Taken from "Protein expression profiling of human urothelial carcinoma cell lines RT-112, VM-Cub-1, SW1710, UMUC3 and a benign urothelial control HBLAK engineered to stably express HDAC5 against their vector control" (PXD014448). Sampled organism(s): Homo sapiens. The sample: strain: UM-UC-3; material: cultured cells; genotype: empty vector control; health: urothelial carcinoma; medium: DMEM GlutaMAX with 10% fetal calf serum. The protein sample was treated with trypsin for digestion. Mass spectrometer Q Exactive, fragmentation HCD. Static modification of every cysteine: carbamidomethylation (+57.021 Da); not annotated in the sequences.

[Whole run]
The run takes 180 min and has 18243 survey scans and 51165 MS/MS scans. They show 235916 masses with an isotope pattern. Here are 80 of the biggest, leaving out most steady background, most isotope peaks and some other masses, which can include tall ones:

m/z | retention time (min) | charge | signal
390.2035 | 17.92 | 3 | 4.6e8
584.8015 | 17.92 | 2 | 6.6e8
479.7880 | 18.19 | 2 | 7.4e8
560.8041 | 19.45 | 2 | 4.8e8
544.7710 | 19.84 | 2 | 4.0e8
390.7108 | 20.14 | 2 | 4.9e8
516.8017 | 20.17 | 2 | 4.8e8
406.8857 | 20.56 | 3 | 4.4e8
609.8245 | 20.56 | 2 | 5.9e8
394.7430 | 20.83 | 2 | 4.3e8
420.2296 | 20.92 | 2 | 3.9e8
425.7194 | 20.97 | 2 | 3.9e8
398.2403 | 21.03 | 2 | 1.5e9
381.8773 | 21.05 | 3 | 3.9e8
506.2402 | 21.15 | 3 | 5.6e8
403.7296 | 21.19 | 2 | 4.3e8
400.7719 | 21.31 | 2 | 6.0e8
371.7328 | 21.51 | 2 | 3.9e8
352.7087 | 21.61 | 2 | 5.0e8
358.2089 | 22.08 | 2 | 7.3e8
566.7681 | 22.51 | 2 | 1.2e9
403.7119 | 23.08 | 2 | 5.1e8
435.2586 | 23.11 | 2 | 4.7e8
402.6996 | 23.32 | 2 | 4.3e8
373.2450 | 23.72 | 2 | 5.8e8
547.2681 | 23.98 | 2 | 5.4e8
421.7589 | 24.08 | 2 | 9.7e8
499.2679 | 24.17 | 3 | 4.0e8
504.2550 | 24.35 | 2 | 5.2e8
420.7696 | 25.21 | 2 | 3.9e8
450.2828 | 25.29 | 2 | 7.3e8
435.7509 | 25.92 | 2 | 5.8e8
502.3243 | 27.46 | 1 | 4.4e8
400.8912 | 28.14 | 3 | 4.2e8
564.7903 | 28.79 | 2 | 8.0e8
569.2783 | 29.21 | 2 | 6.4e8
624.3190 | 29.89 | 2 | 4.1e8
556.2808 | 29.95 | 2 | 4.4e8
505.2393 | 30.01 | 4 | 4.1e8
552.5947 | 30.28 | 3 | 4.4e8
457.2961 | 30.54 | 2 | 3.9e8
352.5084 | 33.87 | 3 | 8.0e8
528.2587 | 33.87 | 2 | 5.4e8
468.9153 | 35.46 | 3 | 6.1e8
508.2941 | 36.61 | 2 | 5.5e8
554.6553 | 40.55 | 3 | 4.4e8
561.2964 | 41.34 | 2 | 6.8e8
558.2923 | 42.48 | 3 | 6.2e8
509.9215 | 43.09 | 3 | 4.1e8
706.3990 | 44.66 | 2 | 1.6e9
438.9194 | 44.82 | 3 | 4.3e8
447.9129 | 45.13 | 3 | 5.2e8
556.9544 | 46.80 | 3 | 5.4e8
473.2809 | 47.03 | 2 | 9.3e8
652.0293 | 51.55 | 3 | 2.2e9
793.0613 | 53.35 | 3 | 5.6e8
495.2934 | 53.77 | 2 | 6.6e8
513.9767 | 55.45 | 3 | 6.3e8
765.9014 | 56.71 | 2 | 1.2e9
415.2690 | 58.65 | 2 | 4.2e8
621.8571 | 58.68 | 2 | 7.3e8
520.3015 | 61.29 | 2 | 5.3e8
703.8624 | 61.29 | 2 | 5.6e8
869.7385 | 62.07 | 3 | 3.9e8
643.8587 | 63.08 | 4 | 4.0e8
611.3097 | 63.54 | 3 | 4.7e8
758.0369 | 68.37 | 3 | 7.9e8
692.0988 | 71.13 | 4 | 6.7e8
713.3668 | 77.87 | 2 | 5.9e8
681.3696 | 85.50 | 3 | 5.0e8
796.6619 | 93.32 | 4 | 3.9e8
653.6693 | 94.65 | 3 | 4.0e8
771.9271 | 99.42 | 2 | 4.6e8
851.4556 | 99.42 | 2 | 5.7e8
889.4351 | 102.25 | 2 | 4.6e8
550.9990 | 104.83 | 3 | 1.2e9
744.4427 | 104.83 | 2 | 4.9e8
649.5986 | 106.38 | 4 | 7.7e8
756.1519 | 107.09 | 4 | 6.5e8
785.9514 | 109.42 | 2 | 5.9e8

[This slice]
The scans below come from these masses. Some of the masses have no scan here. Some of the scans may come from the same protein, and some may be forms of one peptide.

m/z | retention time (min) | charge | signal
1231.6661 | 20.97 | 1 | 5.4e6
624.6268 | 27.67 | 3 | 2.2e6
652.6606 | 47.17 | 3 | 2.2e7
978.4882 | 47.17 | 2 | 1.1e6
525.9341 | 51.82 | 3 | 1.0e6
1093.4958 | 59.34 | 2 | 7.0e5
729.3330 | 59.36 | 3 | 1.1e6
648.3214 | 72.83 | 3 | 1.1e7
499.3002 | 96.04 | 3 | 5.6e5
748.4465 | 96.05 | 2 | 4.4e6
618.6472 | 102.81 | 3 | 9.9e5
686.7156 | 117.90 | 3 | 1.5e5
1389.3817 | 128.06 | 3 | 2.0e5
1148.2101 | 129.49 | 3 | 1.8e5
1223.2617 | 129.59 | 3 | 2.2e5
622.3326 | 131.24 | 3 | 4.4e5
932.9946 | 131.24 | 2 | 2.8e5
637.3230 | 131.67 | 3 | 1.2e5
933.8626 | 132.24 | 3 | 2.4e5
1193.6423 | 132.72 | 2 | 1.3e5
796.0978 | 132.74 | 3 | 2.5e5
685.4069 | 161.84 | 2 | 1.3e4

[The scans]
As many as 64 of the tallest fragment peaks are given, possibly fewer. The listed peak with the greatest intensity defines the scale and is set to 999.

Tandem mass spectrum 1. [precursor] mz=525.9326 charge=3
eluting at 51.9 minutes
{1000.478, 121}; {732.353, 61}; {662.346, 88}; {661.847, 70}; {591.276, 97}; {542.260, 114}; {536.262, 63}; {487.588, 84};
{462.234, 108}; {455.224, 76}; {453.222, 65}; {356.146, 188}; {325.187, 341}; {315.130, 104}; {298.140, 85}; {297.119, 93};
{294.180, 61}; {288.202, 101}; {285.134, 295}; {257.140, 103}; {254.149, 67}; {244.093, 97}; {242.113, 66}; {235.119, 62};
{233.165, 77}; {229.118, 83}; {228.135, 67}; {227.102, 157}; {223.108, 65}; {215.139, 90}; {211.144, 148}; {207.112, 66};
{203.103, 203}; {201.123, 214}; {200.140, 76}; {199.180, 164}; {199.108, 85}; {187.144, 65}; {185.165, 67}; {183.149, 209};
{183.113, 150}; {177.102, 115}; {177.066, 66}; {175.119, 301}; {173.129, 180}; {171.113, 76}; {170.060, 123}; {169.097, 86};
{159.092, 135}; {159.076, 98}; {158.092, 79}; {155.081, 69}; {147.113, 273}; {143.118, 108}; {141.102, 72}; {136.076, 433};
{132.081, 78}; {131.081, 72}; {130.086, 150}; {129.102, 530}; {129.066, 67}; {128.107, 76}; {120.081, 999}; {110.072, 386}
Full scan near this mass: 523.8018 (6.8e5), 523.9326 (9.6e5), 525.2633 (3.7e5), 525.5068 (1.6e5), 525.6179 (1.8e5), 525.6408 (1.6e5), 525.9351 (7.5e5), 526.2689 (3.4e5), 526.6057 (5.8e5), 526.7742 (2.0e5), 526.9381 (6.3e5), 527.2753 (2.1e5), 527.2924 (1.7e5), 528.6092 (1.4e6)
Interpretation: HFPATIDSFQDAVK
How sure: good
Identified fragments:
- imm(H), 110.07
- imm(F), 120.08
- y1-H2O, 129.10
- y1-NH3, 130.09
- y1, 147.11
- a2, 257.14
- b2, 285.13
- internal-QDA, 315.13
- b4, 453.22
- y8^2+, 455.22
- b5-H2O, 536.26

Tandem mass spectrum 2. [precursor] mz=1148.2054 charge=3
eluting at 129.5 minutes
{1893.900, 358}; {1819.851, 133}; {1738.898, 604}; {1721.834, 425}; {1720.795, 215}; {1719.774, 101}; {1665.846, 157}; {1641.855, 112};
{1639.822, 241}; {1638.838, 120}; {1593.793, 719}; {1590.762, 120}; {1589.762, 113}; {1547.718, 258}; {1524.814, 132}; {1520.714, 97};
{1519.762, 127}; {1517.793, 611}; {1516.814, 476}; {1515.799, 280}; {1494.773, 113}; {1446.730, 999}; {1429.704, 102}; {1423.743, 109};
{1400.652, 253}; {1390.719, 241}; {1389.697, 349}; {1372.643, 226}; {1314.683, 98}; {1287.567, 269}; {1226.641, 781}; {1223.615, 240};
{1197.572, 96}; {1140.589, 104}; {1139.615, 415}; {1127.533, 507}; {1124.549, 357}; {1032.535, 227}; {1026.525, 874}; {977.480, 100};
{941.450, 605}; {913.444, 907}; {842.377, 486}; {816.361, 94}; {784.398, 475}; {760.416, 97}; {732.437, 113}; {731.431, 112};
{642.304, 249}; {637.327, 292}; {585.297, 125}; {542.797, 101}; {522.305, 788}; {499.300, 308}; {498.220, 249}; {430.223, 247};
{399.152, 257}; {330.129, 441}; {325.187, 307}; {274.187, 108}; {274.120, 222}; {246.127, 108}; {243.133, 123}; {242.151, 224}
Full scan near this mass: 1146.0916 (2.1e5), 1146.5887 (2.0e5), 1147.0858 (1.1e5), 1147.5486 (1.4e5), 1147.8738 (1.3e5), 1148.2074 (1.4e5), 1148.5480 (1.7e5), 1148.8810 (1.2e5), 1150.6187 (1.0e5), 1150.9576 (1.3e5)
Interpretation: LCRPDAEVWCLFGDGAFGYSLIEFDTFVR with an M+2 precursor
How sure: firm
Identified fragments:
- internal-IE, 243.13
- a2, 246.13
- b2, 274.12
- y2, 274.19
- b3, 430.22
- y4, 522.31
- y5, 637.33
- b5, 642.30
- y6, 784.40
- b7, 842.38
- y7, 913.44
- b8, 941.45
- y8, 1026.53
- b9, 1127.53
- y9, 1139.62
- y10, 1226.64
- b10, 1287.57
- a11, 1372.64
- y11, 1389.70
- b11, 1400.65
- y12-NH3, 1429.70
- y12, 1446.73
- b12, 1547.72
- y13, 1593.79
- b14, 1719.77
- y15, 1721.83
- y16-NH3, 1819.85
- y17, 1893.90

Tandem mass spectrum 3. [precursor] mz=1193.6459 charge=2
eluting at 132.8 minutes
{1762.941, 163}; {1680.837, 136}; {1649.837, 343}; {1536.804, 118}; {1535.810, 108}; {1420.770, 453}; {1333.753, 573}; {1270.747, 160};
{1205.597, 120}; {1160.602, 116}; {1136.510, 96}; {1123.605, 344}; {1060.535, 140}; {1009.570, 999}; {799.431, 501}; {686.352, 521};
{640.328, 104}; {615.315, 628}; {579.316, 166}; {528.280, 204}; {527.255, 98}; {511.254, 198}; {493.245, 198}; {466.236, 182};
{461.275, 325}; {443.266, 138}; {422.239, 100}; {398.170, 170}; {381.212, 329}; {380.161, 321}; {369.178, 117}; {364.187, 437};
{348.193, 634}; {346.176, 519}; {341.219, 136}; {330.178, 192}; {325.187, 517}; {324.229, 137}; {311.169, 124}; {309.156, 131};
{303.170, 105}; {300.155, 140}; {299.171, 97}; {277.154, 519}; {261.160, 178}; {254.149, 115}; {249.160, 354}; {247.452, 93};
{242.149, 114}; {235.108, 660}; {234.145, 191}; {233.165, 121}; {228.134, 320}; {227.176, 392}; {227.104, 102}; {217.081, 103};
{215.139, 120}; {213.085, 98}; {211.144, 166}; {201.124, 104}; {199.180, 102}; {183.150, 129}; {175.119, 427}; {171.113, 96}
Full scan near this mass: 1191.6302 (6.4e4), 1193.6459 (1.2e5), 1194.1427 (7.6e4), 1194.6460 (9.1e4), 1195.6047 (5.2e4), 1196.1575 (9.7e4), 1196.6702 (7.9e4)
Interpretation: LYSFLLNDSPLNPLLASFFSK
How sure: firm
Identified fragments:
- internal-PL-CO, 183.15
- internal-LL-CO, 199.18
- internal-PL, 211.14
- internal-LL, 227.18
- internal-LN, 228.13
- internal-FL-CO, 233.17
- y2, 234.15
- internal-SF, 235.11
- a2, 249.16
- internal-FL, 261.16
- b2, 277.15
- internal-PLL, 324.23
- internal-PLN, 325.19
- internal-SFL-H2O, 330.18
- internal-LLN, 341.22
- b3-H2O, 346.18
- internal-SFL, 348.19
- b3, 364.19
- internal-YSF-H2O, 380.16
- y3, 381.21
- internal-YSF, 398.17
- internal-PLNP, 422.24
- internal-SFLL, 461.28
- b4-H2O, 493.25
- b4, 511.25
- y4, 528.28
- y5, 615.32
- y6, 686.35
- y7, 799.43
- y9, 1009.57
- y10, 1123.61
- y12, 1333.75
- y13, 1420.77
- y14, 1535.81
- y14 isotope, 1536.80
- y15, 1649.84
- y16, 1762.94

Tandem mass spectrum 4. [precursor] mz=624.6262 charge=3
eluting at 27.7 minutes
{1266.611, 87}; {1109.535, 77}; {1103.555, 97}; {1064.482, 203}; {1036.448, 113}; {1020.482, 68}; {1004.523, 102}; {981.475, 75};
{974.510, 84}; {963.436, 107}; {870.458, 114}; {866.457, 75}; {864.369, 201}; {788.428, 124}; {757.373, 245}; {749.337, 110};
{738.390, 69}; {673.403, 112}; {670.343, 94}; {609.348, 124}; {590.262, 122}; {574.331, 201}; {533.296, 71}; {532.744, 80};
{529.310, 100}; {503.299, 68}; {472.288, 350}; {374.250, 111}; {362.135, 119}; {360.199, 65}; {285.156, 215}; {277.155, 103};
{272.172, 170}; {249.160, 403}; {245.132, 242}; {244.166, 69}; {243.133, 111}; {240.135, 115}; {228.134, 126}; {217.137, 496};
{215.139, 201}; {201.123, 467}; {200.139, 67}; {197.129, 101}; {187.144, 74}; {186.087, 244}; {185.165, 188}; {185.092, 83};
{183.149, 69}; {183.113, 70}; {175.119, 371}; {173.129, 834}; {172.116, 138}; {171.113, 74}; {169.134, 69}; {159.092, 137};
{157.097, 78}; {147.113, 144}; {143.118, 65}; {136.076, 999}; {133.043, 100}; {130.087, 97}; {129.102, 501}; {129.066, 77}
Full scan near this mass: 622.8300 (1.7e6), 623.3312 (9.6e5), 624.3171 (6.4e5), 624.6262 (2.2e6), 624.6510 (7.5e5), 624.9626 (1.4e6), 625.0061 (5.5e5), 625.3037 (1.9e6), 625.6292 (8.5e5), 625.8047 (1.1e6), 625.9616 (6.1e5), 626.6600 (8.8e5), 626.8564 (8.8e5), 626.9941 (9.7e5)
Interpretation: MLVQCMQDQEHPSIR
How sure: firm
Identified fragments:
- imm(C(cam)), 133.04
- y1, 175.12
- a2, 217.14
- y4-NH3^2+, 228.13
- b2, 245.13
- y4, 472.29
- y5, 609.35
- y6, 738.39
- y7, 866.46
- y8, 981.48
- y9, 1109.54

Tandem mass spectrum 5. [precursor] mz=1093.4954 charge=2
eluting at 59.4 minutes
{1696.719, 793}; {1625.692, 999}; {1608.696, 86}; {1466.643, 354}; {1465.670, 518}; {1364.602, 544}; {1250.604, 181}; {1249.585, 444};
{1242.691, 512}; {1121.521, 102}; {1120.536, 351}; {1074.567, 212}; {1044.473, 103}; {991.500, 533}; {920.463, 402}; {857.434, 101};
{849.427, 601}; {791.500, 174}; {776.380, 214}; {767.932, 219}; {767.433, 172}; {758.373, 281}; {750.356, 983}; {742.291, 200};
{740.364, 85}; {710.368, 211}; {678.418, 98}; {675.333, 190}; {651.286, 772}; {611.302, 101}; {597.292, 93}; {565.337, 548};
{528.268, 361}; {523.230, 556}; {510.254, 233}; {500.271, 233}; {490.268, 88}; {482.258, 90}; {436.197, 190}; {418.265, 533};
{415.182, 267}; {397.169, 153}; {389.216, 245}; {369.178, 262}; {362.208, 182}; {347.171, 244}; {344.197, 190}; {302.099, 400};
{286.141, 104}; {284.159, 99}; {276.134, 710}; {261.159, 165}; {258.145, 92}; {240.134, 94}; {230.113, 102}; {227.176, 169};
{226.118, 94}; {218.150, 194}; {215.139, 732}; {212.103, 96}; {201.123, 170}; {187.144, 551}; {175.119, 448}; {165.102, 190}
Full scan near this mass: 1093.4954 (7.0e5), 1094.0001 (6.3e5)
Interpretation: TLFQACTDEEAAVVQSCTR
How sure: firm
Identified fragments:
- y1, 175.12
- a2, 187.14
- b2, 215.14
- internal-LF, 261.16
- internal-FQ, 276.13
- b3-H2O, 344.20
- internal-FQA, 347.17
- b3, 362.21
- internal-LFQ, 389.22
- y3, 436.20
- b4, 490.27
- y4, 523.23
- y5, 651.29
- y6, 750.36
- y7, 849.43
- y8, 920.46
- y9, 991.50
- y10, 1120.54
- y11, 1249.59
- y12, 1364.60
- y13, 1465.67
- y14, 1625.69
- y15, 1696.72

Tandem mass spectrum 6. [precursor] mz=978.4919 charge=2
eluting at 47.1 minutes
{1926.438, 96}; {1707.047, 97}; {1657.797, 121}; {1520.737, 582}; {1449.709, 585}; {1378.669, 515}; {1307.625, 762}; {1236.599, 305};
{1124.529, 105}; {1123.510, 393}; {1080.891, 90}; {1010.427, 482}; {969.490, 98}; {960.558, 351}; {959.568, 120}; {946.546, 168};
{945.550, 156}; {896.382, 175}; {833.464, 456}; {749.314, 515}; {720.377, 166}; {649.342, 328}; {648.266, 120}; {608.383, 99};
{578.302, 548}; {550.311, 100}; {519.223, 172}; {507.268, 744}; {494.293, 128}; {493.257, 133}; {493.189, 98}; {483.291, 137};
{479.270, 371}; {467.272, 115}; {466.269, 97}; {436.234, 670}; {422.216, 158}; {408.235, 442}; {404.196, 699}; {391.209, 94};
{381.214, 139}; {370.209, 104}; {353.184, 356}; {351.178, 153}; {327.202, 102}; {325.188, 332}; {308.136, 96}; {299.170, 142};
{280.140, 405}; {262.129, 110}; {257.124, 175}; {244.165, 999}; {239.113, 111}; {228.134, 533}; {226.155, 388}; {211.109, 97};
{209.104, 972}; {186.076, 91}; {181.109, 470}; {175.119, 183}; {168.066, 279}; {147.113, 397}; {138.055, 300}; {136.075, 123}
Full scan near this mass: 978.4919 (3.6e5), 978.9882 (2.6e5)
Interpretation: VQAHAAAALINFTEDCPK
How sure: firm
Identified fragments:
- y1, 147.11
- internal-AH-CO, 181.11
- internal-AH, 209.10
- b2-NH3, 211.11
- y2-H2O, 226.16
- b2, 228.13
- y2, 244.17
- internal-AHA, 280.14
- b3, 299.17
- internal-AAAL, 327.20
- internal-AHAA, 351.18
- y3, 404.20
- b9-H2O^2+, 408.24
- b4, 436.23
- a5, 479.27
- internal-FTED, 493.19
- b5, 507.27
- y4, 519.22
- a6, 550.31
- b6, 578.30
- y5, 648.27
- b7, 649.34
- b8, 720.38
- y6, 749.31
- b9, 833.46
- y7, 896.38
- b10, 946.55
- p-H2O^2+, 969.49
- y8, 1010.43
- y9, 1123.51
- y10, 1236.60
- y11, 1307.63
- y12, 1378.67
- y13, 1449.71
- y14, 1520.74
- y15, 1657.80

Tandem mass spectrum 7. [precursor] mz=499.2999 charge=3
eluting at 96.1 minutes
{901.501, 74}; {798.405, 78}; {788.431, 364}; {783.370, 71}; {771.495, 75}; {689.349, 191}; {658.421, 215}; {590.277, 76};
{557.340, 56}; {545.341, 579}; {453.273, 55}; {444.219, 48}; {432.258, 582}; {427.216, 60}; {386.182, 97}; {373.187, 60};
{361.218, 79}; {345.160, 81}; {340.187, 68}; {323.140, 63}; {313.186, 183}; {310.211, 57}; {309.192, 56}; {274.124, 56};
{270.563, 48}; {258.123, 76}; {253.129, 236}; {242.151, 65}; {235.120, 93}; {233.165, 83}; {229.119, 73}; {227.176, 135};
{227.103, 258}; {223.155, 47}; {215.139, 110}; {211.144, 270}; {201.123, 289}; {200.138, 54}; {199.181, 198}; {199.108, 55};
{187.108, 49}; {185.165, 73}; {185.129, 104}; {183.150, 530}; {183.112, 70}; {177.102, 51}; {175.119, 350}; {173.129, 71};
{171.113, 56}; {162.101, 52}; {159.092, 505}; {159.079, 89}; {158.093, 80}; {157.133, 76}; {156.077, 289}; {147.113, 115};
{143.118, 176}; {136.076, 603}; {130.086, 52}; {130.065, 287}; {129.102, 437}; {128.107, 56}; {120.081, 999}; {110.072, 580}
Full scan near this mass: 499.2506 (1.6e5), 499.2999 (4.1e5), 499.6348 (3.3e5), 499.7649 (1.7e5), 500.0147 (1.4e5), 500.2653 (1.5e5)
Interpretation: LAQVSPELLLASVR
How sure: firm
Identified fragments:
- a2, 157.13
- y1-NH3, 158.09
- y1, 175.12
- b2, 185.13
- b3, 313.19
- internal-PEL, 340.19
- y3, 361.22
- internal-SPEL, 427.22
- y4, 432.26
- internal-PELL, 453.27
- y5, 545.34
- y6, 658.42
- y7, 771.50

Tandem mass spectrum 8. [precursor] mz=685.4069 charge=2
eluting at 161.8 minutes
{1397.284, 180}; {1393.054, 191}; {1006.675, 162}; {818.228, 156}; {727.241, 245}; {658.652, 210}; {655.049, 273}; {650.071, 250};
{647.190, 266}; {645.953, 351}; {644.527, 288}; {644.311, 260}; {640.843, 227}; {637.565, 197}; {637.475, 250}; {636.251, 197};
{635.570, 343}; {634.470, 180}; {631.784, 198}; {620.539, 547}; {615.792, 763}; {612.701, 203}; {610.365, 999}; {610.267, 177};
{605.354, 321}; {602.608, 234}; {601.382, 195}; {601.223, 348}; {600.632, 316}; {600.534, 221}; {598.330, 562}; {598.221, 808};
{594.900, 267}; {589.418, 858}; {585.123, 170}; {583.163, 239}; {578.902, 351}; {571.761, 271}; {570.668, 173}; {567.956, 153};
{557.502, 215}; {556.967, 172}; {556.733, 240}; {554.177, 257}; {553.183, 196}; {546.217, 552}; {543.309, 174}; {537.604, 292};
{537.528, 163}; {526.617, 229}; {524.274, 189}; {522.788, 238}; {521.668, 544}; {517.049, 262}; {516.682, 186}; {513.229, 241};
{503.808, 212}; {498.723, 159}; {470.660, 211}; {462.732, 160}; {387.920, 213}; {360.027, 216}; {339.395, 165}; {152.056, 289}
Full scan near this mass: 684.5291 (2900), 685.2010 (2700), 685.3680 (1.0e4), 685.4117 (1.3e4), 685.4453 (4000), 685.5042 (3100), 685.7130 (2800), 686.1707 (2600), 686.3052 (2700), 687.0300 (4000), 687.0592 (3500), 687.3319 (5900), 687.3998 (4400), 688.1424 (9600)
Interpretation: unidentified

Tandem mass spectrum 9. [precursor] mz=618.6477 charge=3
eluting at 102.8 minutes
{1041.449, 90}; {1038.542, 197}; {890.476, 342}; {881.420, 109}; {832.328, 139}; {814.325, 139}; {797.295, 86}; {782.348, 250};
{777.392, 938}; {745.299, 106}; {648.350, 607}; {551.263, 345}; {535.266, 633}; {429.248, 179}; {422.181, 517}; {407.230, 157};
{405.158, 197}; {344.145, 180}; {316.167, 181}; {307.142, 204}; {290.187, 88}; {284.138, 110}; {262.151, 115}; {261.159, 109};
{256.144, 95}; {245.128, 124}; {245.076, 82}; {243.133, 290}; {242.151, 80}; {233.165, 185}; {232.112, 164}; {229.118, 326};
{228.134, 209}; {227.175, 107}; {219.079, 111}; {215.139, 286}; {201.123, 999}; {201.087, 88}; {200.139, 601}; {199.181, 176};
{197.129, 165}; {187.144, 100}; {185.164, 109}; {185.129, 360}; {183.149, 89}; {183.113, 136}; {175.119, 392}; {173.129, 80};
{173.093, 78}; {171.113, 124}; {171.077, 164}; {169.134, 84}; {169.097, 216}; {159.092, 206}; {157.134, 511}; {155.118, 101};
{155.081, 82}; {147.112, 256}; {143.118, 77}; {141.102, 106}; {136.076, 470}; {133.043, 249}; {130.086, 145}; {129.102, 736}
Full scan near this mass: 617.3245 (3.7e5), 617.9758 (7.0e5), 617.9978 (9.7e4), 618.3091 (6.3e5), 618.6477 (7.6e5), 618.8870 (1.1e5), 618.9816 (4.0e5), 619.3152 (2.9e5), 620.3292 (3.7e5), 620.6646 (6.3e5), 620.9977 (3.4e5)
Interpretation: ALTPAFLVCVGSSPFCK
How sure: good
Identified fragments:
- y1-H2O, 129.10
- y1-NH3, 130.09
- imm(C(cam)), 133.04
- y1, 147.11
- a2, 157.13
- b2, 185.13
- y2, 307.14
- y4, 551.26
- y7, 782.35
- y8, 881.42
- y9, 1041.45

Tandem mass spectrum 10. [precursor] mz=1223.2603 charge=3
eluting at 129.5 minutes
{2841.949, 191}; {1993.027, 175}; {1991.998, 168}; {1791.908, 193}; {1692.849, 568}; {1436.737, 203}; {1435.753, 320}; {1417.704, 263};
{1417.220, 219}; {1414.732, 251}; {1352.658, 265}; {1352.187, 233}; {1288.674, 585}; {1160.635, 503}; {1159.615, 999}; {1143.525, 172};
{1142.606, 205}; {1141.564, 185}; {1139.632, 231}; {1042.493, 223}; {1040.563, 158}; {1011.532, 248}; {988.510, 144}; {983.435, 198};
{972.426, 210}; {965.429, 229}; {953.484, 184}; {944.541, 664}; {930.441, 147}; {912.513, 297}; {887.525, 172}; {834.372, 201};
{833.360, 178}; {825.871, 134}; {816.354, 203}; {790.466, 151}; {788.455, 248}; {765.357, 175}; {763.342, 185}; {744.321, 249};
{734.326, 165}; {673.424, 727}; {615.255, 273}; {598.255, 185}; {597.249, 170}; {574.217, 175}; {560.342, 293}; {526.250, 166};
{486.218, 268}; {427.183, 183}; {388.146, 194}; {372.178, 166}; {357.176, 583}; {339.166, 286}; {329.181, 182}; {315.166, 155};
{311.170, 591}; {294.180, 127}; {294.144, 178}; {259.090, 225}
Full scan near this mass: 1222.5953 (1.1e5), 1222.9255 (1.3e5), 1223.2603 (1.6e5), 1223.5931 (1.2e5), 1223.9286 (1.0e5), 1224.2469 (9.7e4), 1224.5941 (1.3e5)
Interpretation: ENIEEFAMGPEEAVKEAVEQFESQGVDLSNIVK with an M+2 precursor
How sure: good
Identified fragments:
- internal-EE, 259.09
- internal-LSN, 315.17
- a3, 329.18
- b3-H2O, 339.17
- b3, 357.18
- internal-IEE, 372.18
- internal-PEEA, 427.18
- b4, 486.22
- internal-PEEAV, 526.25
- y5, 560.34
- b5-H2O, 597.25
- b5-H2O isotope, 598.26
- b5, 615.26
- y6, 673.42
- b6-H2O, 744.32
- y7, 788.46
- b7-NH3, 816.35
- b7, 833.36
- y8, 887.53
- y9, 944.54
- y31^3+, 1141.56
- y11-NH3, 1142.61
- y11, 1159.62
- y12, 1288.67
- y26^2+, 1417.22
- y13-H2O, 1417.70
- y13, 1435.75
- y15, 1692.85
- y16, 1791.91
- y18, 1992.00

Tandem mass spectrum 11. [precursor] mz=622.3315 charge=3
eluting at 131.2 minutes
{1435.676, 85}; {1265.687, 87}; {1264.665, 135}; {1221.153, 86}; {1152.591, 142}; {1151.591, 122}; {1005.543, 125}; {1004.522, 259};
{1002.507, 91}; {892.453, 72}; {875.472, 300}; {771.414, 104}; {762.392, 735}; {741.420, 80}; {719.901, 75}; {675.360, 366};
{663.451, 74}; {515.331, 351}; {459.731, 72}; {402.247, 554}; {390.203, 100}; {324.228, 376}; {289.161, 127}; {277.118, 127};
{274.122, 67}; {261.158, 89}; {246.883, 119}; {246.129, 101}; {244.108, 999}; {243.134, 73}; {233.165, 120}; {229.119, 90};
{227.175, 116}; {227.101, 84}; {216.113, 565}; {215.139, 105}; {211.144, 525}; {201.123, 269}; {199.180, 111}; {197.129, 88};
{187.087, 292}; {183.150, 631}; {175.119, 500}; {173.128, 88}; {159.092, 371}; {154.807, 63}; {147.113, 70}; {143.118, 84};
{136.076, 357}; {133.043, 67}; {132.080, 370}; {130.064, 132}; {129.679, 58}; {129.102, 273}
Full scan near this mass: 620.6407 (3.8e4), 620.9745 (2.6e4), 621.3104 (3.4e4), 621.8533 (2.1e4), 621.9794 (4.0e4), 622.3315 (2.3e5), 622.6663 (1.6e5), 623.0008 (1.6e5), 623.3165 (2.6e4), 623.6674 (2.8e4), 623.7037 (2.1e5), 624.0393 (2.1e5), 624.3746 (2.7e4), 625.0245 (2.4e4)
Interpretation: GWFPILFELSCIINR
How sure: firm
Identified fragments:
- imm(C(cam)), 133.04
- imm(W), 159.09
- internal-LS-CO, 173.13
- y1, 175.12
- internal-PI-CO, 183.15
- internal-IL-CO, 199.18
- internal-LS, 201.12
- internal-PI, 211.14
- internal-EL-CO, 215.14
- a2, 216.11
- internal-IL, 227.18
- internal-LF-CO, 233.17
- internal-EL, 243.13
- b2, 244.11
- internal-CI-CO, 246.13
- internal-LF, 261.16
- internal-CI, 274.12
- internal-FE, 277.12
- y2, 289.16
- internal-PIL, 324.23
- internal-LFE, 390.20
- y3, 402.25
- y4, 515.33
- y5, 675.36
- y6, 762.39
- y7, 875.47
- y8, 1004.52
- y9, 1151.59
- y9 isotope, 1152.59
- y10, 1264.67

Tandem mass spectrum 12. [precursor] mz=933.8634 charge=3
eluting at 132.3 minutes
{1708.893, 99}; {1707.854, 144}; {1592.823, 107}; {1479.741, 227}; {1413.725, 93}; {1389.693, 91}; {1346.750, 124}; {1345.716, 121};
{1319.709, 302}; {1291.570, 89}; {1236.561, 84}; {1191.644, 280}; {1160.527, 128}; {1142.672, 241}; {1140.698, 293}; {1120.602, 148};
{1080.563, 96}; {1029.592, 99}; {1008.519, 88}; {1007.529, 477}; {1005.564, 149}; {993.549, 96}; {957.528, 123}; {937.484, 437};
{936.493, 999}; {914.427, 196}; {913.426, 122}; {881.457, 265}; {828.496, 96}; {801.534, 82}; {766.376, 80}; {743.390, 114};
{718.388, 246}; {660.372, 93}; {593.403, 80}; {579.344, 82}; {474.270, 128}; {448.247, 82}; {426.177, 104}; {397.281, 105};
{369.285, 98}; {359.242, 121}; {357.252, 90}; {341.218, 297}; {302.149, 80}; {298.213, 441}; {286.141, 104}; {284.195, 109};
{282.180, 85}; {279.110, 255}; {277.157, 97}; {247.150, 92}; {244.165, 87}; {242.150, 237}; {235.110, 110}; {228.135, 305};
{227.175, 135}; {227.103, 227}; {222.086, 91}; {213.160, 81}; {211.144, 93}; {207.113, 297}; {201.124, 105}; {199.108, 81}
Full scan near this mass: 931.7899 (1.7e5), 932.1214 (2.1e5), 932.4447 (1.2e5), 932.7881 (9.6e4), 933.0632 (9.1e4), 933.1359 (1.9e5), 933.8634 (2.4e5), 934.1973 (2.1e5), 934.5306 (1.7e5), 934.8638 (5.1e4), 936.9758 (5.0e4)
Interpretation: LALVQLLGLAVDLCGAALAPHLDDALR with an M+1 precursor
How sure: good
Identified fragments:
- internal-GLA, 242.15
- internal-LAP, 282.18
- internal-ALV, 284.20
- internal-AVD, 286.14
- b3, 298.21
- internal-LVQ, 341.22
- y3, 359.24
- a4, 369.29
- b4, 397.28
- y4, 474.27
- y8, 936.49
- y9, 1007.53
- y11, 1191.64
- y13, 1319.71
- y14, 1479.74
- y15, 1592.82
- y16, 1707.85

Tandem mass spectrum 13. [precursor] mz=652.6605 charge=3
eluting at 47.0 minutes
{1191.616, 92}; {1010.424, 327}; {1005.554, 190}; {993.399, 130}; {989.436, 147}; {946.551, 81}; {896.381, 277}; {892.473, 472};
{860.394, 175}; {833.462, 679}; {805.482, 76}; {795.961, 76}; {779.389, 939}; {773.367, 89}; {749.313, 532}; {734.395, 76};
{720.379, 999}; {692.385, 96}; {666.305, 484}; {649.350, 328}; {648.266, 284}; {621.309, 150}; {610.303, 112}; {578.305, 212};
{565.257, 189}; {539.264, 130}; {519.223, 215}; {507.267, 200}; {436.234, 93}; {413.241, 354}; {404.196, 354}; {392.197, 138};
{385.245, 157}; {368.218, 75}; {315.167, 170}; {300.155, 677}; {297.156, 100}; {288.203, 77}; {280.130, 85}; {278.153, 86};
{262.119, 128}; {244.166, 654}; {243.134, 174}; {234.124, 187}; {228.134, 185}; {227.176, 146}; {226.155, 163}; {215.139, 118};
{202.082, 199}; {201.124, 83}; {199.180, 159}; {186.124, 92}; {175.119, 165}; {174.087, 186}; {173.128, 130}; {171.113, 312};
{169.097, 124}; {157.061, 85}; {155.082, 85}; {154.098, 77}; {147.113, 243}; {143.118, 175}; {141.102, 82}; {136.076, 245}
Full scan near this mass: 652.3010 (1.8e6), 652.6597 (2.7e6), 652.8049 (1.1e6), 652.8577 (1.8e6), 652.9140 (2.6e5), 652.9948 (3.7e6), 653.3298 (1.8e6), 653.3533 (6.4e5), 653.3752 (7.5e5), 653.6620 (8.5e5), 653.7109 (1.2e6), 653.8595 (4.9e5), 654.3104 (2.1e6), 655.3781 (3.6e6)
The same neutral mass as scan 6, in a different charge state and at about the same time. Recurring here: scan 6's y1, y2, y3, y4, y5, y6, y7 and y8.
Interpretation: VQAHAAAALINFTEDCPK
How sure: firm
Identified fragments:
- y1, 147.11
- internal-LI-CO, 199.18
- y2-H2O, 226.16
- internal-LI, 227.18
- b2, 228.13
- internal-NF-CO, 234.12
- y2, 244.17
- internal-NF, 262.12
- y3, 404.20
- b4, 436.23
- b5, 507.27
- y4, 519.22
- b6, 578.31
- y5, 648.27
- a8, 692.39
- b8, 720.38
- y6, 749.31
- b9, 833.46
- y7, 896.38
- b10, 946.55
- y8-NH3, 993.40
- y8, 1010.42
Looks chimeric with: NSLESYAFNMK/2 at m/z 652.30, with b2 202.08, y2 278.15, b3 315.17, y3 392.20, y4 539.26, y5 610.30, y6 773.37, y7 860.39, y8 989.44

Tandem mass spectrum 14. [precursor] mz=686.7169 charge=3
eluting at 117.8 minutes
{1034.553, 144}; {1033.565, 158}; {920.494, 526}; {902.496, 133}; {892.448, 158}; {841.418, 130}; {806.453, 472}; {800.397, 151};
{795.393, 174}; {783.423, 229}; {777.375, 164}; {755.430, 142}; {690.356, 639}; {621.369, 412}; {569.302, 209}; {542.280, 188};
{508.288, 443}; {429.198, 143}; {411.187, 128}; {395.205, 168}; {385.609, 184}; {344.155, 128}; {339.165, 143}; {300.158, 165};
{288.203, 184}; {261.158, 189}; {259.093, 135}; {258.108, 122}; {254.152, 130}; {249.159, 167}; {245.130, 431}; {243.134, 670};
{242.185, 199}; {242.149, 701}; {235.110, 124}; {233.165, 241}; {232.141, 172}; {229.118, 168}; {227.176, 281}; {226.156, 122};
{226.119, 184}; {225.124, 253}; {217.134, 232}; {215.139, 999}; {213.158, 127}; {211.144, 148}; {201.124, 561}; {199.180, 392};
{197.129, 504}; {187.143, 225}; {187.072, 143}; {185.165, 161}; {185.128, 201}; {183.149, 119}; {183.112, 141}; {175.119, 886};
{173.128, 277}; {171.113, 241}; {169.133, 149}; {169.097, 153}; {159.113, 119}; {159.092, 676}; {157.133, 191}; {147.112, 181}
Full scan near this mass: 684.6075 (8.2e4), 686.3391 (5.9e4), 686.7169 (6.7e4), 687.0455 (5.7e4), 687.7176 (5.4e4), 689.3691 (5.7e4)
Interpretation: LQIADELLEINGQILYGR
How sure: firm
Identified fragments:
- y1, 175.12
- b2-NH3, 225.12
- y2, 232.14
- b2, 242.15
- internal-IAD, 300.16
- y3, 395.21
- internal-IADE, 429.20
- y4, 508.29
- y5, 621.37
- a7, 755.43
- b7, 783.42
- y7, 806.45
- y8, 920.49
- y9, 1033.57

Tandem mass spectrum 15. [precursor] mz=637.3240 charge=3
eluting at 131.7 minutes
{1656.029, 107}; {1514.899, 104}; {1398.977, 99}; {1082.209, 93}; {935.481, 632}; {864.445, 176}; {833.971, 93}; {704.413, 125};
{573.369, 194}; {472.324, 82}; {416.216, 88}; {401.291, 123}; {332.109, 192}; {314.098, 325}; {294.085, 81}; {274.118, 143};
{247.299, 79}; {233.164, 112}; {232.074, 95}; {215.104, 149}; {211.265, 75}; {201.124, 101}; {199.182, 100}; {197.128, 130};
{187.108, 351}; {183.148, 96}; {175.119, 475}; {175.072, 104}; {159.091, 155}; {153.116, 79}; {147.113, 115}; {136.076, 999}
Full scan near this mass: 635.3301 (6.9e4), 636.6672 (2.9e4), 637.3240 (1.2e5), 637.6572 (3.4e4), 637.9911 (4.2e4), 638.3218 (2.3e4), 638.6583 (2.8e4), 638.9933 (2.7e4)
Interpretation: DSELIGNFVACMTAILR
How sure: firm
Identified fragments:
- a2, 175.07
- y1, 175.12
- internal-AC, 232.07
- b3-H2O, 314.10
- b3, 332.11
- y3, 401.29
- y4, 472.32
- y5, 573.37
- y6, 704.41
- y7, 864.45
- y8, 935.48

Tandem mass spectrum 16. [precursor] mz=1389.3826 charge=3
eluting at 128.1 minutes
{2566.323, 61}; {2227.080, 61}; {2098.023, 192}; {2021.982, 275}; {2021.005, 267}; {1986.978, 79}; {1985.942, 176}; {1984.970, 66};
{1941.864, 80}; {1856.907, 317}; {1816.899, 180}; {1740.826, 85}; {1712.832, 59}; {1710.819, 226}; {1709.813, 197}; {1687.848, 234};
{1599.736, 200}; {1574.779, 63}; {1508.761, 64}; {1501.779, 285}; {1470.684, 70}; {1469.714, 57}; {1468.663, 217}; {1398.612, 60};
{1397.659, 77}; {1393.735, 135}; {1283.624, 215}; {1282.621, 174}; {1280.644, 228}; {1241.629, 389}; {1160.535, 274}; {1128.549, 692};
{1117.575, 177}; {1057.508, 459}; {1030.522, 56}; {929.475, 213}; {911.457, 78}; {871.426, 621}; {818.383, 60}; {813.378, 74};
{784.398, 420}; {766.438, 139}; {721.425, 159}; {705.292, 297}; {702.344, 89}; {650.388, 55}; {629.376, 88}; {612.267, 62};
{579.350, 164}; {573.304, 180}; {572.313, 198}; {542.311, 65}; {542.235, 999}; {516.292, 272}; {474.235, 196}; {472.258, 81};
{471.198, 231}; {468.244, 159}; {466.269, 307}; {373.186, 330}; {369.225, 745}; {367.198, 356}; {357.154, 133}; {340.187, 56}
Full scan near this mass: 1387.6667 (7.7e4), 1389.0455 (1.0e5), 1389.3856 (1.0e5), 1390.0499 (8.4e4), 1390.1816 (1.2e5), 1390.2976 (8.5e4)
Interpretation: TPFQVEQVAQLLTGSPELQ(+0.98)LQFSNDIYSTYHLFPPR with an M+1 precursor
How sure: speculative
Next best: TPFQVEQVAQLLTGSPELQLQFSNDIYSTYHLFPPR with an M+2 precursor [speculative]; TPFQVEQVAQLLTGSPELQLQ(+0.98)FSNDIYSTYHLFPPR with an M+1 precursor [speculative]; TPFQVEQVAQLLTGSPELQLQFSN(+0.98)DIYSTYHLFPPR with an M+1 precursor [speculative]
The 1 Da shift has two readings: isotope or deamidation.
Identified fragments under the best match:
- internal-PEL, 340.19
- y3, 369.23
- internal-PFQ, 373.19
- internal-PFQV, 472.26
- b4, 474.24
- y4, 516.29
- b5, 573.30
- y5, 629.38
- b6, 702.34
- y6, 766.44
- b7-NH3, 813.38
- b8-H2O, 911.46
- b8, 929.48
- y9, 1117.58
- b10, 1128.55
- b11, 1241.63
- y10, 1280.64
- y21^2+, 1283.62
- y11, 1393.74
- y24-NH3^2+, 1397.66
- y12, 1508.76
- y27-NH3^2+, 1574.78
- y14, 1709.81
- y14 isotope, 1710.82
- b32-NH3^2+, 1816.90
- y15, 1856.91
- y16, 1984.97
- b35-H2O^2+, 1986.98
- y17, 2098.02
- y18, 2227.08

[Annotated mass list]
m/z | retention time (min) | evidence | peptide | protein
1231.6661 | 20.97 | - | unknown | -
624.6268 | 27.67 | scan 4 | MLVQCMQDQEHPSIR | IPO5
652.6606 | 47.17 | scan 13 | VQAHAAAALINFTEDCPK | IPO5
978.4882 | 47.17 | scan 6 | VQAHAAAALINFTEDCPK | IPO5
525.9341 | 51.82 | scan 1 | HFPATIDSFQDAVK | ARFGEF1
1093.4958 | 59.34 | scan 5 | TLFQACTDEEAAVVQSCTR | DNAAF5
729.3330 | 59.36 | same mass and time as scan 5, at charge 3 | TLFQACTDEEAAVVQSCTR | DNAAF5
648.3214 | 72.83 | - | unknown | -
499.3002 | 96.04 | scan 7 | LAQVSPELLLASVR | XPOT
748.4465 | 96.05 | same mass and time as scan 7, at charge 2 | LAQVSPELLLASVR | XPOT
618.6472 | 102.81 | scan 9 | ALTPAFLVCVGSSPFCK | TTC4
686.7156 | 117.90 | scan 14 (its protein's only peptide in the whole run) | LQIADELLEINGQILYGR | MPDZ (rests on one peptide)
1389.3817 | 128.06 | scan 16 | TPFQVEQVAQLLTGSPELQ(+0.98)LQFSNDIYSTYHLFPPR with an M+1 precursor (uncertain) | DCPS
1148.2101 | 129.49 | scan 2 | LCRPDAEVWCLFGDGAFGYSLIEFDTFVR with an M+2 precursor | ILVBL
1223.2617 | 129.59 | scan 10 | ENIEEFAMGPEEAVKEAVEQFESQGVDLSNIVK with an M+2 precursor | ARMC6
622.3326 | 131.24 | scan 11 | GWFPILFELSCIINR | ARFGEF1 (or a close relative)
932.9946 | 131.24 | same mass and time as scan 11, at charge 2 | GWFPILFELSCIINR | ARFGEF1 (or a close relative)
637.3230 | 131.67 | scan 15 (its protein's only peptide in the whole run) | DSELIGNFVACMTAILR | DOCK1 (rests on one peptide)
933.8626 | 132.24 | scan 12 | LALVQLLGLAVDLCGAALAPHLDDALR with an M+1 precursor | DNAAF5
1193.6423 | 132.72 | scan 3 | LYSFLLNDSPLNPLLASFFSK | PPP6R3
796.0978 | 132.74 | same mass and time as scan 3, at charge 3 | LYSFLLNDSPLNPLLASFFSK | PPP6R3
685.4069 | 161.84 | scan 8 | unknown | -

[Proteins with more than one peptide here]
- Scans 1 and 11: 2 peptides of Brefeldin A-inhibited guanine nucleotide-exchange protein 1 (ARFGEF1, Q9Y6D6). These scans cover residues 1312-1325 and 1381-1395 of its 1849 residues. 1 of the peptides could also come from a close relative.
- Scans 4, 6 and 13: 2 peptides of Importin-5 (IPO5, O00410). These scans cover residues 176-190 and 458-475 of its 1097 residues.
- Scans 5 and 12: 2 peptides of Dynein axonemal assembly factor 5 (DNAAF5, Q86Y56). These scans cover residues 143-169 and 404-422 of its 855 residues.